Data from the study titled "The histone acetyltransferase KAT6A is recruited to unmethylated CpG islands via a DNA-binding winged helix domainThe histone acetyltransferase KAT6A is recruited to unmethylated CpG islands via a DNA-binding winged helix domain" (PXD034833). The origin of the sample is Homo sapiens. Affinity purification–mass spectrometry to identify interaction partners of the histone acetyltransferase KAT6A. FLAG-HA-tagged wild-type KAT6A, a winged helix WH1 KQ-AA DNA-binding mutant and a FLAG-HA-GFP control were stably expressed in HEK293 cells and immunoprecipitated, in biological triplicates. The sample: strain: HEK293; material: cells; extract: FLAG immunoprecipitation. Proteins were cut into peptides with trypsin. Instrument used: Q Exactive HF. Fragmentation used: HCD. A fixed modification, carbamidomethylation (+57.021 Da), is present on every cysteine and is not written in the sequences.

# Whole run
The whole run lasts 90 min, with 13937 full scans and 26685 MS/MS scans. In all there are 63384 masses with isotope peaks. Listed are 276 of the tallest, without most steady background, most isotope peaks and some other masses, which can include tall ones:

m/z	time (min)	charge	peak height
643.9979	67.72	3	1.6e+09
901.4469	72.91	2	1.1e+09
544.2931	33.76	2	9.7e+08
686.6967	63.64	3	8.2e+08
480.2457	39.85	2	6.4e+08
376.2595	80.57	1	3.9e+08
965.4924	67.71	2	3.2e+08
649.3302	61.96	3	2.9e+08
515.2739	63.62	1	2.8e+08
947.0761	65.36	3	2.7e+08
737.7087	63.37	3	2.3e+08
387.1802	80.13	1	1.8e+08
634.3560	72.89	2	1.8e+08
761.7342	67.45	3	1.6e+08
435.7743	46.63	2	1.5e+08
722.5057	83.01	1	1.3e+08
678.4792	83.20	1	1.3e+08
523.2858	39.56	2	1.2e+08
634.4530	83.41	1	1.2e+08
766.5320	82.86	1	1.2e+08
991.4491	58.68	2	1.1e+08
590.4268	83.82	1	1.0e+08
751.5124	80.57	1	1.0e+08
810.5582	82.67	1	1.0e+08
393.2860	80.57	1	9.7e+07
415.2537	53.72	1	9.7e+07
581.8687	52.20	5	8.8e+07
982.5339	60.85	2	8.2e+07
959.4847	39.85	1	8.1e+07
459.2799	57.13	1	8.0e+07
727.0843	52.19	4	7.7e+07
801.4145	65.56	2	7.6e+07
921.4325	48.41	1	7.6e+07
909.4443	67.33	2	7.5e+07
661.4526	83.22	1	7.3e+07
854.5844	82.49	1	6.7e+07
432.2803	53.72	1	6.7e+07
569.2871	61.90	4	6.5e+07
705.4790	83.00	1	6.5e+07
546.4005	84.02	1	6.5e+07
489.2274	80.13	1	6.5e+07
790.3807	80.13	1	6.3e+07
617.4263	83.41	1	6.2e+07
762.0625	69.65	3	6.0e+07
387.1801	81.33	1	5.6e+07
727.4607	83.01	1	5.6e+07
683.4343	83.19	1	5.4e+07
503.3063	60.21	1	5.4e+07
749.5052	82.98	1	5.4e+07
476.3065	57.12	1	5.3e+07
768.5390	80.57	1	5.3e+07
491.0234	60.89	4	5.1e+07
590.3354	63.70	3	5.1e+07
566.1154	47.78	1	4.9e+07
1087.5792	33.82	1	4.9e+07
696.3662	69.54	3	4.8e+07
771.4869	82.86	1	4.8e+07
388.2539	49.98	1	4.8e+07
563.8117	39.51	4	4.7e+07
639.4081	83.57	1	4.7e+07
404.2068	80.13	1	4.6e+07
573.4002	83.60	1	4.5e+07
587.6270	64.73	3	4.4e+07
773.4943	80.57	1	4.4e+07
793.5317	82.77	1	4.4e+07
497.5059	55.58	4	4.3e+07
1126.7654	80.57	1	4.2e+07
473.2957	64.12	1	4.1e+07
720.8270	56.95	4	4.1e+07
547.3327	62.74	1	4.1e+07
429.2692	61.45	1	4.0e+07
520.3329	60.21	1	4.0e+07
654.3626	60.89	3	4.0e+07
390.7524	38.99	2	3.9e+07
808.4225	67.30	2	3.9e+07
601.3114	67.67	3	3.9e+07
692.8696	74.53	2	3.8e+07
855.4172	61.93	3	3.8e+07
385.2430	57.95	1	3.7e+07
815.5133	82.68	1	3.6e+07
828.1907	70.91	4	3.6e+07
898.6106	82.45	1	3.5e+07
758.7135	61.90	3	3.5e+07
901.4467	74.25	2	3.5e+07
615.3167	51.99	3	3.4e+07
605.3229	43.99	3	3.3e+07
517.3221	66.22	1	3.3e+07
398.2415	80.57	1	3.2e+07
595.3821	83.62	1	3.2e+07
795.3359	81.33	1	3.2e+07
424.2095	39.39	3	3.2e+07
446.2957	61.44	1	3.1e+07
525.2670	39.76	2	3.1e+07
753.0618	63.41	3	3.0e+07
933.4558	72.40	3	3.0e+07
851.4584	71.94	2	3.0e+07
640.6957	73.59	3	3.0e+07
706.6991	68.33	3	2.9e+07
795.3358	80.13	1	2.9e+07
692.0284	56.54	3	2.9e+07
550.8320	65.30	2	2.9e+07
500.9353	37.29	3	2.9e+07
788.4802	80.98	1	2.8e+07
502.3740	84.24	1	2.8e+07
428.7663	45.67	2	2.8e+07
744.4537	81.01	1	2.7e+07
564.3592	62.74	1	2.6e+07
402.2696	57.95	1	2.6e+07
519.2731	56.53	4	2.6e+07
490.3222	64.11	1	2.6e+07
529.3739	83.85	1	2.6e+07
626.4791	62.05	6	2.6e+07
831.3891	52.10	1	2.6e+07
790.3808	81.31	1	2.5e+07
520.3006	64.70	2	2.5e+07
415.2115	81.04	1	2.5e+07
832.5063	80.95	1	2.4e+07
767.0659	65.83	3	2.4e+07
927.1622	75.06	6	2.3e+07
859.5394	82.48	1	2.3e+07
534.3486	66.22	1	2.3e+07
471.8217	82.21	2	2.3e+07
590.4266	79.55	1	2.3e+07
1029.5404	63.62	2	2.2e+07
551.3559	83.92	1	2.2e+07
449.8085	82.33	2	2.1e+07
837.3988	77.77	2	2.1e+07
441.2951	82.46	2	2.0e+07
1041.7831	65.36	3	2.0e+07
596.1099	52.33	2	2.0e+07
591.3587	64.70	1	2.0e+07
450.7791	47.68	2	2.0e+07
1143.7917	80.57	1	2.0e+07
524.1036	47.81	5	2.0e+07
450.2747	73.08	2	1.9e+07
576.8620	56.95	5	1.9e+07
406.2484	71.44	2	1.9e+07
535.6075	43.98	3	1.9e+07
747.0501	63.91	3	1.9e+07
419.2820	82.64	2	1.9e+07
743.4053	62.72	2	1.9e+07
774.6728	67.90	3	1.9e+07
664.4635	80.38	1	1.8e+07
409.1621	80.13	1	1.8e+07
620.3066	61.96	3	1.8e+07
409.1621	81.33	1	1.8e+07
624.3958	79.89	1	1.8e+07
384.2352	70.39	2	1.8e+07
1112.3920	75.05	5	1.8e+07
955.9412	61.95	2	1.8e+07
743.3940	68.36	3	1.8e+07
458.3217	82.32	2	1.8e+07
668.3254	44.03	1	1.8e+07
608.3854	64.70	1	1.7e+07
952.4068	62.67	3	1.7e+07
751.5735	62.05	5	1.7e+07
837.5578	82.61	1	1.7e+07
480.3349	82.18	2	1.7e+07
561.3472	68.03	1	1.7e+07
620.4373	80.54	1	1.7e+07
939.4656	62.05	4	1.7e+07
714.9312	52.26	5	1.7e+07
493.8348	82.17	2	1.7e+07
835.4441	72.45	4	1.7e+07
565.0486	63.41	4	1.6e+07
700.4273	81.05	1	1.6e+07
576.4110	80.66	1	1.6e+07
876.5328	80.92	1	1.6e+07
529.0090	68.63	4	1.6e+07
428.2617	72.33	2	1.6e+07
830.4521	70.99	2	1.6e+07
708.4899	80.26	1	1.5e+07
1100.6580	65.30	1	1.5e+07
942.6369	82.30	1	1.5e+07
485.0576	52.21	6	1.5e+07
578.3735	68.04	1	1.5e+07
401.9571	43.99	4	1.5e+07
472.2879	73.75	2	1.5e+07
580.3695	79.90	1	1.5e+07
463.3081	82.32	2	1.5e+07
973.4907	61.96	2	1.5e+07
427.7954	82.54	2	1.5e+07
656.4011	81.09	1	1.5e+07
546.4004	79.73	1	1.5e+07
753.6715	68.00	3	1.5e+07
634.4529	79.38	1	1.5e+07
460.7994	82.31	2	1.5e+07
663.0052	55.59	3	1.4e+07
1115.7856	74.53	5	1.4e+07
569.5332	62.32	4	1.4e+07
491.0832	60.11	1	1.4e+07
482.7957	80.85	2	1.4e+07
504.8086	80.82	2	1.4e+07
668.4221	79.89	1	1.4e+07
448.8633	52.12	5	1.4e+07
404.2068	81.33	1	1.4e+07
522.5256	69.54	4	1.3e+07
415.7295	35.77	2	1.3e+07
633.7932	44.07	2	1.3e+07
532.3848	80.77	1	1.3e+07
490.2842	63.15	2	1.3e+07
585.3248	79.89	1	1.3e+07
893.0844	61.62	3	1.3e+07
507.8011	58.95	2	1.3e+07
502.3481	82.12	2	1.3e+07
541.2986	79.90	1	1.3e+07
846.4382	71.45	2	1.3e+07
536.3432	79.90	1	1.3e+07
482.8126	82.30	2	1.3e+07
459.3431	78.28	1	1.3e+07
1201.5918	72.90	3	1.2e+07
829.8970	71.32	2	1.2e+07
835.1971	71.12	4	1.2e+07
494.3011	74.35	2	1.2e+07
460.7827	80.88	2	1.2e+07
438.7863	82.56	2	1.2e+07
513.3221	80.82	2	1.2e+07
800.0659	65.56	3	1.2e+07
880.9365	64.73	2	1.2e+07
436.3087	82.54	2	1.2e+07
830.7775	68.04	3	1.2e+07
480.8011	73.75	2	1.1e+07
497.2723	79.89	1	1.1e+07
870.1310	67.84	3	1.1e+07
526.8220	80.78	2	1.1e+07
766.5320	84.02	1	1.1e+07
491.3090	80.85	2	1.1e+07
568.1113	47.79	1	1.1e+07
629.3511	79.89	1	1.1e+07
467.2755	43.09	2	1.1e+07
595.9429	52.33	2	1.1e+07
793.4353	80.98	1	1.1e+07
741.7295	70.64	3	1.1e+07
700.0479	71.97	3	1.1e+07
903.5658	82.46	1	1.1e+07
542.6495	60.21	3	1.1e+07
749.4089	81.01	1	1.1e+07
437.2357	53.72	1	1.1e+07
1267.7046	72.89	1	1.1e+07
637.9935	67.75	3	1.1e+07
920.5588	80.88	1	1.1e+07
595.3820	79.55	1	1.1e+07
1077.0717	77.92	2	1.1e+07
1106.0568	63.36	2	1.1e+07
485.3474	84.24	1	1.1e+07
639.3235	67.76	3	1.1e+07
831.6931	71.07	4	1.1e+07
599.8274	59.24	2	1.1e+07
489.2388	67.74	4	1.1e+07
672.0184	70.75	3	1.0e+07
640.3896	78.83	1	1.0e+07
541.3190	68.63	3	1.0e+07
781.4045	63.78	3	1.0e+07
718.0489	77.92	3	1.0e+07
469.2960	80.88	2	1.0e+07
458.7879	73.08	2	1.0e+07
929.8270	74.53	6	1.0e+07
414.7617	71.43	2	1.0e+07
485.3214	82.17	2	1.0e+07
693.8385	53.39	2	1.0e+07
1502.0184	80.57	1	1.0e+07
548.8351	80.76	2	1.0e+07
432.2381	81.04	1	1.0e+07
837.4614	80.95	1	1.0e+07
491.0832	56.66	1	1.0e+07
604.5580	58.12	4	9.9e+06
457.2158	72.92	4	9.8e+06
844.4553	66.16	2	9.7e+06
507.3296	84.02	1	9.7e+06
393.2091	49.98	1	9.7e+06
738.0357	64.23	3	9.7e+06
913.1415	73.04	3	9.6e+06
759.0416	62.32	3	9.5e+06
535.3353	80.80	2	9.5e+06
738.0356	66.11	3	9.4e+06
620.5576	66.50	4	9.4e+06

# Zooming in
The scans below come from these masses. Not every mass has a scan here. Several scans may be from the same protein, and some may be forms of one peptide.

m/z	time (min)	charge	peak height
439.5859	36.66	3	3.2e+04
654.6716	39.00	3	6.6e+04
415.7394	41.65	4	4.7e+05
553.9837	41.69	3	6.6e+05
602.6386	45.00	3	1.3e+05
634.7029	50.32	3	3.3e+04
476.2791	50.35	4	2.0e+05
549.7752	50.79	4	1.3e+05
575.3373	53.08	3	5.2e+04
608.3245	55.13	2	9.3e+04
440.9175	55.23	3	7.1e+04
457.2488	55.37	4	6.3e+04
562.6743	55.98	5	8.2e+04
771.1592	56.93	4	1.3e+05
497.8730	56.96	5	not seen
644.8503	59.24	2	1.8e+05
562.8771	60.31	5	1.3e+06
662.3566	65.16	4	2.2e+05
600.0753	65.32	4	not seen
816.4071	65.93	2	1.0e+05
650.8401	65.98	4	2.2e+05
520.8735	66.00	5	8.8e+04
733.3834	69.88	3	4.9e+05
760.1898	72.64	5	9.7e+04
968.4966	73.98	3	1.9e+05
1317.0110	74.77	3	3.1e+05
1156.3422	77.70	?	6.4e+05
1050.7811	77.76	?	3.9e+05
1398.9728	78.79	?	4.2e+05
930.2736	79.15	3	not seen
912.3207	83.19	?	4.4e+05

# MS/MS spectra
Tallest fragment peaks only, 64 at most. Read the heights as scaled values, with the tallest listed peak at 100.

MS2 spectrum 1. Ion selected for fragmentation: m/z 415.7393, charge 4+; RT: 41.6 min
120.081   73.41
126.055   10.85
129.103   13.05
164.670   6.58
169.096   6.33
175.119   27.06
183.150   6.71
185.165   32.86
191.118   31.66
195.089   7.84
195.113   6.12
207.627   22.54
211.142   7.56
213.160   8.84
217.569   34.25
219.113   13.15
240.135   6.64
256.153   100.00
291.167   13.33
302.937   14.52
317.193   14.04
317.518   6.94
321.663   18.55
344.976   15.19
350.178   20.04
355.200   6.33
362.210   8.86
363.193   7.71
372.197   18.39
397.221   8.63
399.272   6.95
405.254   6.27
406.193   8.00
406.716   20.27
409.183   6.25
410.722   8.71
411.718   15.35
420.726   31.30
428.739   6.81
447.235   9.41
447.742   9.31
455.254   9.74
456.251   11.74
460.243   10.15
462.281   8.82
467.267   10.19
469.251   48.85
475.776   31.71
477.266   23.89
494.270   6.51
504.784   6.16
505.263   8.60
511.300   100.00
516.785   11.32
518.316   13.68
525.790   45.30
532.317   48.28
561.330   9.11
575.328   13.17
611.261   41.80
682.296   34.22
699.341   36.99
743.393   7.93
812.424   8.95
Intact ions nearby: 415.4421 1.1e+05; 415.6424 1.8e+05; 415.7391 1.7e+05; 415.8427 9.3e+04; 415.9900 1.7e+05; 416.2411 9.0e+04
Call: MRKETPPPLVPPAAR (almost certain, 99%)
Source protein: Methylosome protein WDR77 (WDR77, Q9BQA1)
Peak annotations: 175.119 = y(1) | 207.627 = y(4)^2 | 240.135 = internal PAA | 256.153 = y(5)^2 | 317.193 = y(3) | 363.193 = b(6)-H2O^2 | 372.197 = b(6)^2 | 397.221 = y(4)-NH3 | 405.254 = internal PPPL | 411.718 = b(7)-H2O^2 | 420.726 = b(7)^2 | 460.243 = b(8)-H2O^2 | 469.251 = b(8)^2 | 494.270 = y(5)-NH3 | 511.300 = y(5) | 516.785 = b(9)-H2O^2 | 525.790 = b(9)^2 | 575.328 = b(10)^2 | 743.393 = b(6)

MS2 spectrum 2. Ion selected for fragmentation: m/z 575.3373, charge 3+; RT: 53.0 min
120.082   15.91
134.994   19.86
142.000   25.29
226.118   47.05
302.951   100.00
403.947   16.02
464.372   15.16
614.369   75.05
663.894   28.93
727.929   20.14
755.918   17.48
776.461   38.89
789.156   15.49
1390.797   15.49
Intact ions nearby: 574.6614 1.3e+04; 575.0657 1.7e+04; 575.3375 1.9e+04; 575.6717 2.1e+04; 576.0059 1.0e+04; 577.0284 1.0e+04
Call: ATPQVPVLRGPPAPAPR (highly likely, 90%)
Source protein: Gamma-tubulin complex component 2 (TUBGCP2, Q9BSJ2)
Peak annotations: 614.369 = y(12)^2 | 663.894 = y(13)^2 | 727.929 = y(14)^2 | 776.461 = y(15)^2

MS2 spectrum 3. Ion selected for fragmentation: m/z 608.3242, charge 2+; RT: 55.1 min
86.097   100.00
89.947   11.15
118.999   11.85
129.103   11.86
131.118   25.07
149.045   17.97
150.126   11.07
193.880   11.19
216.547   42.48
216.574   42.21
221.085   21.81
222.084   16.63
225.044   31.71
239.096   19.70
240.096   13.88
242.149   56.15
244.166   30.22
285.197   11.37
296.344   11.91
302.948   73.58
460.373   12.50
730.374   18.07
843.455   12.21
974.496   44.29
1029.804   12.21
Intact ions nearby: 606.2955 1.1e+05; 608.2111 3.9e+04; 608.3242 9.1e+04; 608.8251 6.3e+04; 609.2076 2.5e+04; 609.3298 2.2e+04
Call: IQMINGSDLPK (highly likely, 90%)
Source protein: Protein LTV1 homolog (LTV1, Q96GA3)
Peak annotations: 86.097 = immonium L/I | 129.103 = y(1)-H2O | 242.149 = b(2) | 244.166 = y(2) | 730.374 = y(7) | 843.455 = y(8) | 974.496 = y(9)

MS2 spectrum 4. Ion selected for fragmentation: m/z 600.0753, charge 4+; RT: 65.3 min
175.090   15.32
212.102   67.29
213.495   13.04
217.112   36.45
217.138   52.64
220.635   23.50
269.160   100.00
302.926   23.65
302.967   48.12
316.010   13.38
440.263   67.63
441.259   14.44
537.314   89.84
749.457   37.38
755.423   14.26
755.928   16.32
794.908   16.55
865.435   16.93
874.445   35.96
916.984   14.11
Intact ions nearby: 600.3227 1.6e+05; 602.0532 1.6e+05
Call: AMTKDNNLLGRFDLTGIPPAPR (less likely, 35%); else AMTKDNNLLGRFELSGIPPAPR (less likely, 25%); else none of these (about even, 40%)
Peak annotations for the first candidate: 175.090 = a(2) | 220.635 = y(4)^2 | 269.160 = y(5)^2 | 440.263 = y(4) | 537.314 = y(5) | 755.423 = y(14)^2 | 755.928 = y(14)^2 13C | 865.435 = b(16)-H2O^2 | 874.445 = b(16)^2

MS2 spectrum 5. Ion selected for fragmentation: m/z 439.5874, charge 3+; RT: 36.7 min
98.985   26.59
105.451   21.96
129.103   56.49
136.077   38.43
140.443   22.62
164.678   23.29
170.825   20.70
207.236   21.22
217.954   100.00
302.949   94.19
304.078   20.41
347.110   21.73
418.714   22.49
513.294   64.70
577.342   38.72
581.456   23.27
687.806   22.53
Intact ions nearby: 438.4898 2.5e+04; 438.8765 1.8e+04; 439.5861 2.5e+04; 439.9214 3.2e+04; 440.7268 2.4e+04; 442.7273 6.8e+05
Call: not identified

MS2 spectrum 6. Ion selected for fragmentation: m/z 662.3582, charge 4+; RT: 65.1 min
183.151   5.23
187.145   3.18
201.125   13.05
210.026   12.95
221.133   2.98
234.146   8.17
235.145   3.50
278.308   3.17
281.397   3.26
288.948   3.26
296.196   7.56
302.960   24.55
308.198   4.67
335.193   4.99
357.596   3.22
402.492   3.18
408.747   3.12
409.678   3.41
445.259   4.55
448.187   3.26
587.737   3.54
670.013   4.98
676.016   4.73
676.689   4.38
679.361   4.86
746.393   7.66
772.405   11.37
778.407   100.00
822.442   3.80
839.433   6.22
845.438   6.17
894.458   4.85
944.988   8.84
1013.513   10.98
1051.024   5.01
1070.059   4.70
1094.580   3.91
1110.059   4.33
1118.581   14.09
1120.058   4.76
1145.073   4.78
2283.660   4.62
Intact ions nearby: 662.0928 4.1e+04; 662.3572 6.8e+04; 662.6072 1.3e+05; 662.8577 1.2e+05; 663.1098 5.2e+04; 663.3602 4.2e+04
Call: LSLPPIHTLYQPR[Dimethyl]FGNSQSFTSK (less likely, 30%); else none of these (more likely than not, 70%)
Source protein: Methylcytosine dioxygenase TET2 (TET2, Q6N021), if the peptide is right
Peak annotations: 201.125 = b(2) | 234.146 = y(2) | 296.196 = b(3)-H2O | 308.198 = internal LPP | 335.193 = y(3) | 445.259 = internal PPIH | 676.016 = y(17)^3 | 778.407 = y(20)^3 | 894.458 = y(15)^2 | 944.988 = y(16)^2 | 1013.513 = y(17)^2 | 1070.059 = y(18)^2 | 1110.059 = y(19)-NH3^2 | 1118.581 = y(19)^2

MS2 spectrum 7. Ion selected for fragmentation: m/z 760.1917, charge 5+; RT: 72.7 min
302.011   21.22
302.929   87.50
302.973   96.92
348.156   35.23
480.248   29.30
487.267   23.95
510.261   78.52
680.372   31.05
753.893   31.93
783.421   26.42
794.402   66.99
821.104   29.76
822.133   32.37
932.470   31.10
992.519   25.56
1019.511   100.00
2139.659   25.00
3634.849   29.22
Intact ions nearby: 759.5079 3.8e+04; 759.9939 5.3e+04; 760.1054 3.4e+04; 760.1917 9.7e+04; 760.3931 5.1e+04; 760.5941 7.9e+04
Call: TTPSYVAFTDTERLIGDAAKNQVALNPQNTVFDAK with an M+1 precursor (about even, 55%); else none of these (about even, 45%)
Source protein: Heat shock 70 kDa protein 1A (HSPA1A, P0DMV8), if the peptide is right
Peak annotations: 348.156 = internal PSY | 480.248 = y(4) | 510.261 = y(9)^2 | 680.372 = y(6) | 794.402 = y(7) | 1019.511 = y(9)

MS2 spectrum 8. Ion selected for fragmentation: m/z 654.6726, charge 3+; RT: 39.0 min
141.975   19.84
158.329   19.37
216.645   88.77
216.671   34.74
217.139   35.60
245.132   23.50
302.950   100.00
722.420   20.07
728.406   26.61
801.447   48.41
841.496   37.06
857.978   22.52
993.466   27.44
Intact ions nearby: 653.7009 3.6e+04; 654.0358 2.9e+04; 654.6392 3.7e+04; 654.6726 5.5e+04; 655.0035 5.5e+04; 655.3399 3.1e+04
Call: RSNVLTGLQDSSTDNRAK (about even, 60%); else none of these (about even, 40%)
Source protein: E3 SUMO-protein ligase CBX4 (CBX4, O00257), if the peptide is right
Peak annotations: 728.406 = b(7) | 841.496 = b(8) | 993.466 = y(9)

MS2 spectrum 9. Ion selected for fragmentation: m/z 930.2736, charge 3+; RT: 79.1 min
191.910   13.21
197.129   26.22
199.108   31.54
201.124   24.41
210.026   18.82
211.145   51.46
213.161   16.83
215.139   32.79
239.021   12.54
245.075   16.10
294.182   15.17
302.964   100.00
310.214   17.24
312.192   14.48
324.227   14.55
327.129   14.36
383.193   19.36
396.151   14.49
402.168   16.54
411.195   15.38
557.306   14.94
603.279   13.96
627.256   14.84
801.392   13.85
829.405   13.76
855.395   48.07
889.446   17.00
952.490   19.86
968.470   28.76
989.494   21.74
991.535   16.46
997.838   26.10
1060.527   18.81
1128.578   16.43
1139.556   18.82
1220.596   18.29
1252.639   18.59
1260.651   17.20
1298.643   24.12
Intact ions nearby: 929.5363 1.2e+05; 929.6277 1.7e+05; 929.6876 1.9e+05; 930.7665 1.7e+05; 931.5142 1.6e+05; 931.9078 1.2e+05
Call: no peptide assigned

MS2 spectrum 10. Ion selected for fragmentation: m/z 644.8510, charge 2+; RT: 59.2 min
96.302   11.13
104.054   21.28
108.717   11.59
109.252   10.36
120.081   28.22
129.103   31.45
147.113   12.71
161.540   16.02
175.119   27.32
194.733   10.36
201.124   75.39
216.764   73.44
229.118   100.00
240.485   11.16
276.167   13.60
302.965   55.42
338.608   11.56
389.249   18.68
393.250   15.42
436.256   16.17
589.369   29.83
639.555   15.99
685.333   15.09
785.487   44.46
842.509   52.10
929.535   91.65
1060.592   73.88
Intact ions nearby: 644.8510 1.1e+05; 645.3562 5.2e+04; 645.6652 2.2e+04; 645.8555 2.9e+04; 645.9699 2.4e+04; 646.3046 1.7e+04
Call: VEMSGPVTVLTR (almost certain, 99%)
Source protein: Methylcytosine dioxygenase TET2 (TET2, Q6N021)
Peak annotations: 104.054 = immonium M | 175.119 = y(1) | 201.124 = a(2) | 229.118 = b(2) | 276.167 = y(2) | 389.249 = y(3) | 393.250 = y(7)^2 | 589.369 = y(5) | 785.487 = y(7) | 842.509 = y(8) | 929.535 = y(9) | 1060.592 = y(10)

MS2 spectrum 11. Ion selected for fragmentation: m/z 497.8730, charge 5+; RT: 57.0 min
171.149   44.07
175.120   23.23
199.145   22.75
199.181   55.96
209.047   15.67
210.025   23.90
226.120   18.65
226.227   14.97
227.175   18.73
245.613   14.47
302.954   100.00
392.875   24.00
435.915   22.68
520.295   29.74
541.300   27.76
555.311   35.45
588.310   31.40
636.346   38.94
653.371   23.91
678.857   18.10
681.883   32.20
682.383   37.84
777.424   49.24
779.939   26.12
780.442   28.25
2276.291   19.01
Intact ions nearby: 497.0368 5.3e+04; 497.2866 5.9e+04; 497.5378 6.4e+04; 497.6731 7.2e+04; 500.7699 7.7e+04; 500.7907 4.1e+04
Call: LIGDAAKNQVALNPQNTVFDAKR with an M+2 precursor (about even, 45%); else LIGDAAKN[Deamidated]QVALNPQNTVFDAKR with an M+1 precursor (less likely, 5%); else LIGDAAKNQVALN[Deamidated]PQNTVFDAKR with an M+1 precursor (less likely, 5%); else none of these (about even, 45%)
Source protein: Heat shock 70 kDa protein 1A (HSPA1A, P0DMV8), if the peptide is right
Peak annotations for the first candidate: 175.120 = y(1) | 199.181 = a(2) | 227.175 = b(2) | 541.300 = b(6) | 588.310 = y(10)^2 | 636.346 = y(5)

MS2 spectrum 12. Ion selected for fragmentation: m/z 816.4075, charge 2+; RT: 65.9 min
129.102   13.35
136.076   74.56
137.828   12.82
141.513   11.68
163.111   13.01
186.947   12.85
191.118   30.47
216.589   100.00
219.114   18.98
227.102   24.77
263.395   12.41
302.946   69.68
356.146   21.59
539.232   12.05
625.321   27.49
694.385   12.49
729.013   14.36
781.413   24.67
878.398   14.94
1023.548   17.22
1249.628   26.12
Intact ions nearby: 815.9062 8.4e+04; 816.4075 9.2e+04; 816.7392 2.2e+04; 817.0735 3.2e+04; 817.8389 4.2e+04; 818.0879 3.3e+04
Call: no reliable match

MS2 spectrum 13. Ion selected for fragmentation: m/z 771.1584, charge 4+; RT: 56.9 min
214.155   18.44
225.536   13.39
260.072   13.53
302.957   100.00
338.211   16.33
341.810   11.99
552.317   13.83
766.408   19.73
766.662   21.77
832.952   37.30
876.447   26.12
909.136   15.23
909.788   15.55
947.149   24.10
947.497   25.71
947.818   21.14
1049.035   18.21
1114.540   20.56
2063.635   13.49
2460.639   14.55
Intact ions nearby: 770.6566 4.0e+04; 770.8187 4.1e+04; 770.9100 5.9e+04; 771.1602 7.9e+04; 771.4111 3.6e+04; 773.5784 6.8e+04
Call: no confident match

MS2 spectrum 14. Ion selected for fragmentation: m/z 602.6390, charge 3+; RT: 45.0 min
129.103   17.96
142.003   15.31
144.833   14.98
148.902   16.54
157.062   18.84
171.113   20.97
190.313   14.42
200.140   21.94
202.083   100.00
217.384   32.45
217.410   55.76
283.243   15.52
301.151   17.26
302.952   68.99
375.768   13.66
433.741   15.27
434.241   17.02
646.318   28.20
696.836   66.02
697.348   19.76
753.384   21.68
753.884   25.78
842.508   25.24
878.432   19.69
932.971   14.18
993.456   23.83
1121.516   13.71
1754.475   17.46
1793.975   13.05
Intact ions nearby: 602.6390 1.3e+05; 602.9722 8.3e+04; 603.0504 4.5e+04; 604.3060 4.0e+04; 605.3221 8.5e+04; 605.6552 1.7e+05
Call: SNVLTGLQDSSTDNRAK (highly likely, 90%)
Source protein: E3 SUMO-protein ligase CBX4 (CBX4, O00257)
Peak annotations: 129.103 = y(1)-H2O | 200.140 = y(2)-H2O | 202.083 = b(2) | 301.151 = b(3) | 646.318 = y(12)^2 | 696.836 = y(13)^2 | 753.384 = y(14)^2 | 753.884 = y(14)^2 13C | 878.432 = y(8) | 993.456 = y(9) | 1121.516 = y(10)

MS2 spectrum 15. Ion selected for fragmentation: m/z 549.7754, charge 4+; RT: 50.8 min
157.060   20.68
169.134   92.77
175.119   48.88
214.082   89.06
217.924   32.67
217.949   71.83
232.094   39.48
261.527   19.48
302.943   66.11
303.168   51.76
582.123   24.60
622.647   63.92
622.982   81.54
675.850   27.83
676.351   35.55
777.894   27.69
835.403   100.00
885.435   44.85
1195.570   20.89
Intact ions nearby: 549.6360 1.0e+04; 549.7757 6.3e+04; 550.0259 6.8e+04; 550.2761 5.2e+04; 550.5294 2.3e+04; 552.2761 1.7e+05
Call: SSGVPVDGFYTEEVRQGGRR (highly likely, 90%)
Source protein: Cancer-related nucleoside-triphosphatase (NTPCR, Q9BSD7)
Peak annotations: 157.060 = b(2)-H2O | 175.119 = y(1) | 214.082 = b(3)-H2O | 232.094 = b(3) | 622.647 = y(16)^3 | 622.982 = y(16)^3 13C | 675.850 = y(11)^2 | 676.351 = y(11)^2 13C | 777.894 = y(13)^2 | 835.403 = y(14)^2

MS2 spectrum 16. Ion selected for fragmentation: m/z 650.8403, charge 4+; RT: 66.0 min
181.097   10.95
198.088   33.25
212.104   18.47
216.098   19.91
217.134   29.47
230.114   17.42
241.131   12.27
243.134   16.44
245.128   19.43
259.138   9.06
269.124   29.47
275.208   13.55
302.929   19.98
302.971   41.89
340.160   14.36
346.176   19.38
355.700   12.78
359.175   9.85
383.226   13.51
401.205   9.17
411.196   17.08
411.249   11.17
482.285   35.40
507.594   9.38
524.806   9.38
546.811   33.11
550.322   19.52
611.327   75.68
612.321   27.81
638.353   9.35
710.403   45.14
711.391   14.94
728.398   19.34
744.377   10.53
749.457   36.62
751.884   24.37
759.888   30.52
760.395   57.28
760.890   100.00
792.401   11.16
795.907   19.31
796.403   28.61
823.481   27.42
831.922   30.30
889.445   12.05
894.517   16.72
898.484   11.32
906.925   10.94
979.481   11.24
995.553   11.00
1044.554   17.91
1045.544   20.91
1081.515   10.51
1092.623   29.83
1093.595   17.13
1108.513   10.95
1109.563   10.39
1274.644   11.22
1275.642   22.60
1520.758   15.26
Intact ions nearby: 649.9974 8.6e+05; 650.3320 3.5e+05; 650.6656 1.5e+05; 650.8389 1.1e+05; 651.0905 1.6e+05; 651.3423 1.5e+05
Call: SALEEFSKMKEEVPTALVEAHVR (highly likely, 90%)
Source protein: SWI/SNF complex subunit SMARCC2 (SMARCC2, Q8TAQ2)
Peak annotations: 355.700 = y(6)^2 | 401.205 = b(4) | 411.249 = y(3) | 482.285 = y(4) | 546.811 = y(10)^2 | 611.327 = y(5) | 710.403 = y(6) | 823.481 = y(7) | 889.445 = b(16)^2 | 894.517 = y(8) | 995.553 = y(9) | 1092.623 = y(10)

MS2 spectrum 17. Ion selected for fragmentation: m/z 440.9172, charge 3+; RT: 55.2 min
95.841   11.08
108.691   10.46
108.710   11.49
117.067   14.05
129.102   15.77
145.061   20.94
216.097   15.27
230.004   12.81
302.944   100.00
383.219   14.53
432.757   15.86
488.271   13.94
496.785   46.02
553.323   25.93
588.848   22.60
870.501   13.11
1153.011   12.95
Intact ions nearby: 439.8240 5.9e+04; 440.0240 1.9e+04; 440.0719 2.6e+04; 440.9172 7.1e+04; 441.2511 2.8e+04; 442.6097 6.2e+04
Call: SGAIQVLSSFRR (highly likely, 90%)
Source protein: Methylcytosine dioxygenase TET2 (TET2, Q6N021)
Peak annotations: 117.067 = a(2) | 145.061 = b(2) | 216.097 = b(3) | 383.219 = y(6)^2 | 432.757 = y(7)^2 | 488.271 = y(8)-NH3^2 | 496.785 = y(8)^2 | 553.323 = y(9)^2 | 588.848 = y(10)^2

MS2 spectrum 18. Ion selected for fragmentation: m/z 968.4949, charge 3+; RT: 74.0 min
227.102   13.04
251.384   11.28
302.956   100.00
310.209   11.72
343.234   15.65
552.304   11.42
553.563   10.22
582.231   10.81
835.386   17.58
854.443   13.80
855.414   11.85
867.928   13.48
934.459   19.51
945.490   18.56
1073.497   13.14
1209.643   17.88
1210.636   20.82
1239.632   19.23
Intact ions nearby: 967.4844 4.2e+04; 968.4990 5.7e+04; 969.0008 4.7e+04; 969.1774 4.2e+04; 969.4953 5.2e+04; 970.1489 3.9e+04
Call: unidentified

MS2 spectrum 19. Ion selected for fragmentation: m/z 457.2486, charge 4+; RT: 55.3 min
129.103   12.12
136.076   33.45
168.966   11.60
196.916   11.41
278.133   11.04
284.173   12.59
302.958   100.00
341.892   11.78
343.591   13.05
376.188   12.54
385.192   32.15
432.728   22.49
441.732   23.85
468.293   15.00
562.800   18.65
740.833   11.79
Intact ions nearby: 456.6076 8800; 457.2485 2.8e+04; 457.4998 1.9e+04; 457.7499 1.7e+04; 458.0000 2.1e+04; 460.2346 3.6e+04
Call: RASMVHSLIEAYALHK (highly likely, 90%)
Source protein: Histone deacetylase 8 (HDAC8, Q9BY41)
Peak annotations: 129.103 = y(1)-H2O | 136.076 = immonium Y | 284.173 = y(2) | 376.188 = b(7)-H2O^2 | 385.192 = b(7)^2 | 432.728 = b(8)-H2O^2 | 441.732 = b(8)^2 | 468.293 = y(4) | 562.800 = b(10)^2

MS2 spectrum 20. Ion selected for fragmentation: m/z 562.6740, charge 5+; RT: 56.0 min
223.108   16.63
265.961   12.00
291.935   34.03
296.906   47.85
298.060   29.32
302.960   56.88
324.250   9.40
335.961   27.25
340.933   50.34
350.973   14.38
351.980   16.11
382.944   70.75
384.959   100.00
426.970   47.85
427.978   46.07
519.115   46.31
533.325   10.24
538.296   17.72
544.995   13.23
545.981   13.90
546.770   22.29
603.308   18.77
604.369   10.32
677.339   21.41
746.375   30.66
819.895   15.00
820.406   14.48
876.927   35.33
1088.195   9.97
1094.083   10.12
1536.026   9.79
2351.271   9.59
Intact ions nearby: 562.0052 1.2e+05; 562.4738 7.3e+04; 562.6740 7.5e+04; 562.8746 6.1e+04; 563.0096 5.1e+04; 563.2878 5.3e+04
Call: EAVKQYSSYNFFRPDNEEAMKVR with an M+1 precursor (about even, 60%); else none of these (about even, 40%)
Source protein: 6-phosphofructo-2-kinase/fructose-2,6-bisphosphatase 3 (PFKFB3, Q16875), if the peptide is right
Peak annotations: 533.325 = y(4) | 538.296 = b(5)-H2O | 604.369 = y(5) | 746.375 = y(12)^2 | 819.895 = y(13)^2 | 876.927 = y(14)^2

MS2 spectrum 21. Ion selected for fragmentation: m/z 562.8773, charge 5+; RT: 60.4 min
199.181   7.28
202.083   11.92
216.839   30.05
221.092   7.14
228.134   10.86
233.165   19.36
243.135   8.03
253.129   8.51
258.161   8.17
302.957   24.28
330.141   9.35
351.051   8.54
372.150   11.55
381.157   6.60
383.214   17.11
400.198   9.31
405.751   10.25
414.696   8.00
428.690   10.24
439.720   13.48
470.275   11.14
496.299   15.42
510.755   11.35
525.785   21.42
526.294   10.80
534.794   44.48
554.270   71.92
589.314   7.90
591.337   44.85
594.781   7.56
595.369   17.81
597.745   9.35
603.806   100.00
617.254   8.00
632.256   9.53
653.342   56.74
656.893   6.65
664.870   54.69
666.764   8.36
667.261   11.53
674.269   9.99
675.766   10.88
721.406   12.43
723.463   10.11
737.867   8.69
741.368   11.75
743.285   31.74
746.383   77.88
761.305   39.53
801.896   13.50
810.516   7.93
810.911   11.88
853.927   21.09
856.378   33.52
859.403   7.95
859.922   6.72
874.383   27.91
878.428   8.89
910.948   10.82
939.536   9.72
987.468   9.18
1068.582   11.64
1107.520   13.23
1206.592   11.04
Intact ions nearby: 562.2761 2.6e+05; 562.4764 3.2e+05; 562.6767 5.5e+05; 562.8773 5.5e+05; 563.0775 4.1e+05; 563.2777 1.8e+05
Call: YGFNSHQGTSDSSLFLEESKVLHAR with an M+1 precursor (almost certain, 98%)
Source protein: DBF4-type zinc finger-containing protein 2 (ZDBF2, Q9HCK1)
Peak annotations: 221.092 = b(2) | 383.214 = y(3) | 405.751 = y(7)^2 | 470.275 = y(8)^2 | 496.299 = y(4) | 525.785 = y(9)-H2O^2 | 534.794 = y(9)^2 | 591.337 = y(10)^2 | 595.369 = y(5) | 597.745 = b(11)^2 | 632.256 = b(12)-H2O^2 | 664.870 = y(11)^2 | 675.766 = b(13)-H2O^2 | 721.406 = y(12)^2 | 723.463 = y(6) | 939.536 = y(8) | 1068.582 = y(9)

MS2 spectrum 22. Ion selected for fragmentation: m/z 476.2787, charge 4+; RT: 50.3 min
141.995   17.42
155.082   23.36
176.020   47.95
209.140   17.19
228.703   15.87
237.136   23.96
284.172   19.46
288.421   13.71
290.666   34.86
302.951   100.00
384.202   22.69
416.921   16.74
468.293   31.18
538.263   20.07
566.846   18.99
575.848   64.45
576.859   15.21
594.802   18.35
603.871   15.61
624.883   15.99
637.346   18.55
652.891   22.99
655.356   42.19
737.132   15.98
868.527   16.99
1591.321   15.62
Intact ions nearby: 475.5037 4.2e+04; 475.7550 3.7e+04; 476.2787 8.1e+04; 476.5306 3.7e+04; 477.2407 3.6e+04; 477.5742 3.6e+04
Call: HVFLTGPPGVGKTTLIHK (highly likely, 90%)
Source protein: Cancer-related nucleoside-triphosphatase (NTPCR, Q9BSD7)
Peak annotations: 155.082 = internal GP | 209.140 = a(2) | 237.136 = b(2) | 284.172 = y(2) | 290.666 = b(5)-H2O^2 | 384.202 = b(3) | 566.846 = y(11)-H2O^2 | 575.848 = y(11)^2 | 637.346 = b(6)-H2O | 652.891 = y(13)^2 | 655.356 = b(6)

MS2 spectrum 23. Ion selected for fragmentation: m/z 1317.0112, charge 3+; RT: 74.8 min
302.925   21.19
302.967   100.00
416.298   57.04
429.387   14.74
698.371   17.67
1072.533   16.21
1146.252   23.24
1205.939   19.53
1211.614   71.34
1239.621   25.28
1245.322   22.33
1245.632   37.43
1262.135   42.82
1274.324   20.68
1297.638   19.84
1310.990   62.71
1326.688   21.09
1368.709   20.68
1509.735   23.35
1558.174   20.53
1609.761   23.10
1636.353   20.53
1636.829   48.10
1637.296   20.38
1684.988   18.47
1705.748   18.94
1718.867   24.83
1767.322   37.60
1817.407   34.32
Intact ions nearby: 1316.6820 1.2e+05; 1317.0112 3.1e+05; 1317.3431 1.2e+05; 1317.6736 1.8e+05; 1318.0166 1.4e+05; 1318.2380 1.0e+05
Call: LTTPTYGDLNHLVSATMSGVTTCLRFPGQLNADLRK with an M+1 precursor (less likely, 35%); else LTTPTYGDLN[Deamidated]HLVSATMSGVTTCLRFPGQLNADLRK (less likely, 10%); else LTTPTYGDLNHLVSATMSGVTTCLRFPGQLN[Deamidated]ADLRK (less likely, 5%); else LTTPTYGDLNHLVSATMSGVTTCLRFPGQ[Deamidated]LNADLRK (less likely, 5%); else none of these (about even, 45%)
Source protein: Tubulin beta chain (TUBB, P07437) (or a close relative), if the peptide is right
Peak annotations for the first candidate: 416.298 = y(3) | 1211.614 = y(33)^3 | 1262.135 = y(23)^2 | 1310.990 = p-NH3^3 | 1326.688 = b(12) | 1636.353 = y(30)^2

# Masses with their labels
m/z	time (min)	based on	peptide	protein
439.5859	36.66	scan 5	not assigned	-
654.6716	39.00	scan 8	RSNVLTGLQDSSTDNRAK (uncertain)	CBX4, if the peptide is right
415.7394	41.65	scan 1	MRKETPPPLVPPAAR	WDR77
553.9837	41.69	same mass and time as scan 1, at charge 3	MRKETPPPLVPPAAR	WDR77
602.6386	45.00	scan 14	SNVLTGLQDSSTDNRAK	CBX4
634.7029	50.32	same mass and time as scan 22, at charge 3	HVFLTGPPGVGKTTLIHK	NTPCR
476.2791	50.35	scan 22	HVFLTGPPGVGKTTLIHK	NTPCR
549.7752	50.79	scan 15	SSGVPVDGFYTEEVRQGGRR	NTPCR
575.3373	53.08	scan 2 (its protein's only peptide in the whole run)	ATPQVPVLRGPPAPAPR	TUBGCP2 (rests on one peptide)
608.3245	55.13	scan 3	IQMINGSDLPK	LTV1
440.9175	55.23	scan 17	SGAIQVLSSFRR	TET2
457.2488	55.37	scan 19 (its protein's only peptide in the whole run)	RASMVHSLIEAYALHK	HDAC8 (rests on one peptide)
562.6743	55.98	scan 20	EAVKQYSSYNFFRPDNEEAMKVR with an M+1 precursor (uncertain)	PFKFB3, if the peptide is right
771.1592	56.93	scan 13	not assigned	-
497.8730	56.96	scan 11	LIGDAAKNQVALNPQNTVFDAKR with an M+2 precursor (only a guess)	HSPA1A, if the peptide is right
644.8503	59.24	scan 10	VEMSGPVTVLTR	TET2
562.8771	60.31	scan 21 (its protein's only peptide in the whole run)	YGFNSHQGTSDSSLFLEESKVLHAR with an M+1 precursor	ZDBF2 (rests on one peptide)
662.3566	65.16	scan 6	LSLPPIHTLYQPR[Dimethyl]FGNSQSFTSK (only a guess)	TET2, if the peptide is right
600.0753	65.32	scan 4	AMTKDNNLLGRFDLTGIPPAPR (only a guess)	-
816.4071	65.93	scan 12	not assigned	-
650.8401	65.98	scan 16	SALEEFSKMKEEVPTALVEAHVR	SMARCC2
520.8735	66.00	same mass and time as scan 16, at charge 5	SALEEFSKMKEEVPTALVEAHVR	SMARCC2
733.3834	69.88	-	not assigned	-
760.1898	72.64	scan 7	TTPSYVAFTDTERLIGDAAKNQVALNPQNTVFDAK with an M+1 precursor (uncertain)	HSPA1A, if the peptide is right
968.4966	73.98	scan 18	not assigned	-
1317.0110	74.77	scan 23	LTTPTYGDLNHLVSATMSGVTTCLRFPGQLNADLRK with an M+1 precursor (only a guess)	TUBB (or a close relative), if the peptide is right
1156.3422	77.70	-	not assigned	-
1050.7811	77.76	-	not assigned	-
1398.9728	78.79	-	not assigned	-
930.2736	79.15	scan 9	not assigned	-
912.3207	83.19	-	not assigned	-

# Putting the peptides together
- Scans 10 and 17: 2 peptides of Methylcytosine dioxygenase TET2 (TET2, Q6N021). These scans cover residues 1056-1067 and 1441-1452 of its 2002 residues. Scan 6 may belong here too.
- Scans 15 and 22: 2 peptides of Cancer-related nucleoside-triphosphatase (NTPCR, Q9BSD7). These scans cover residues 4-21 and 28-47 of its 190 residues.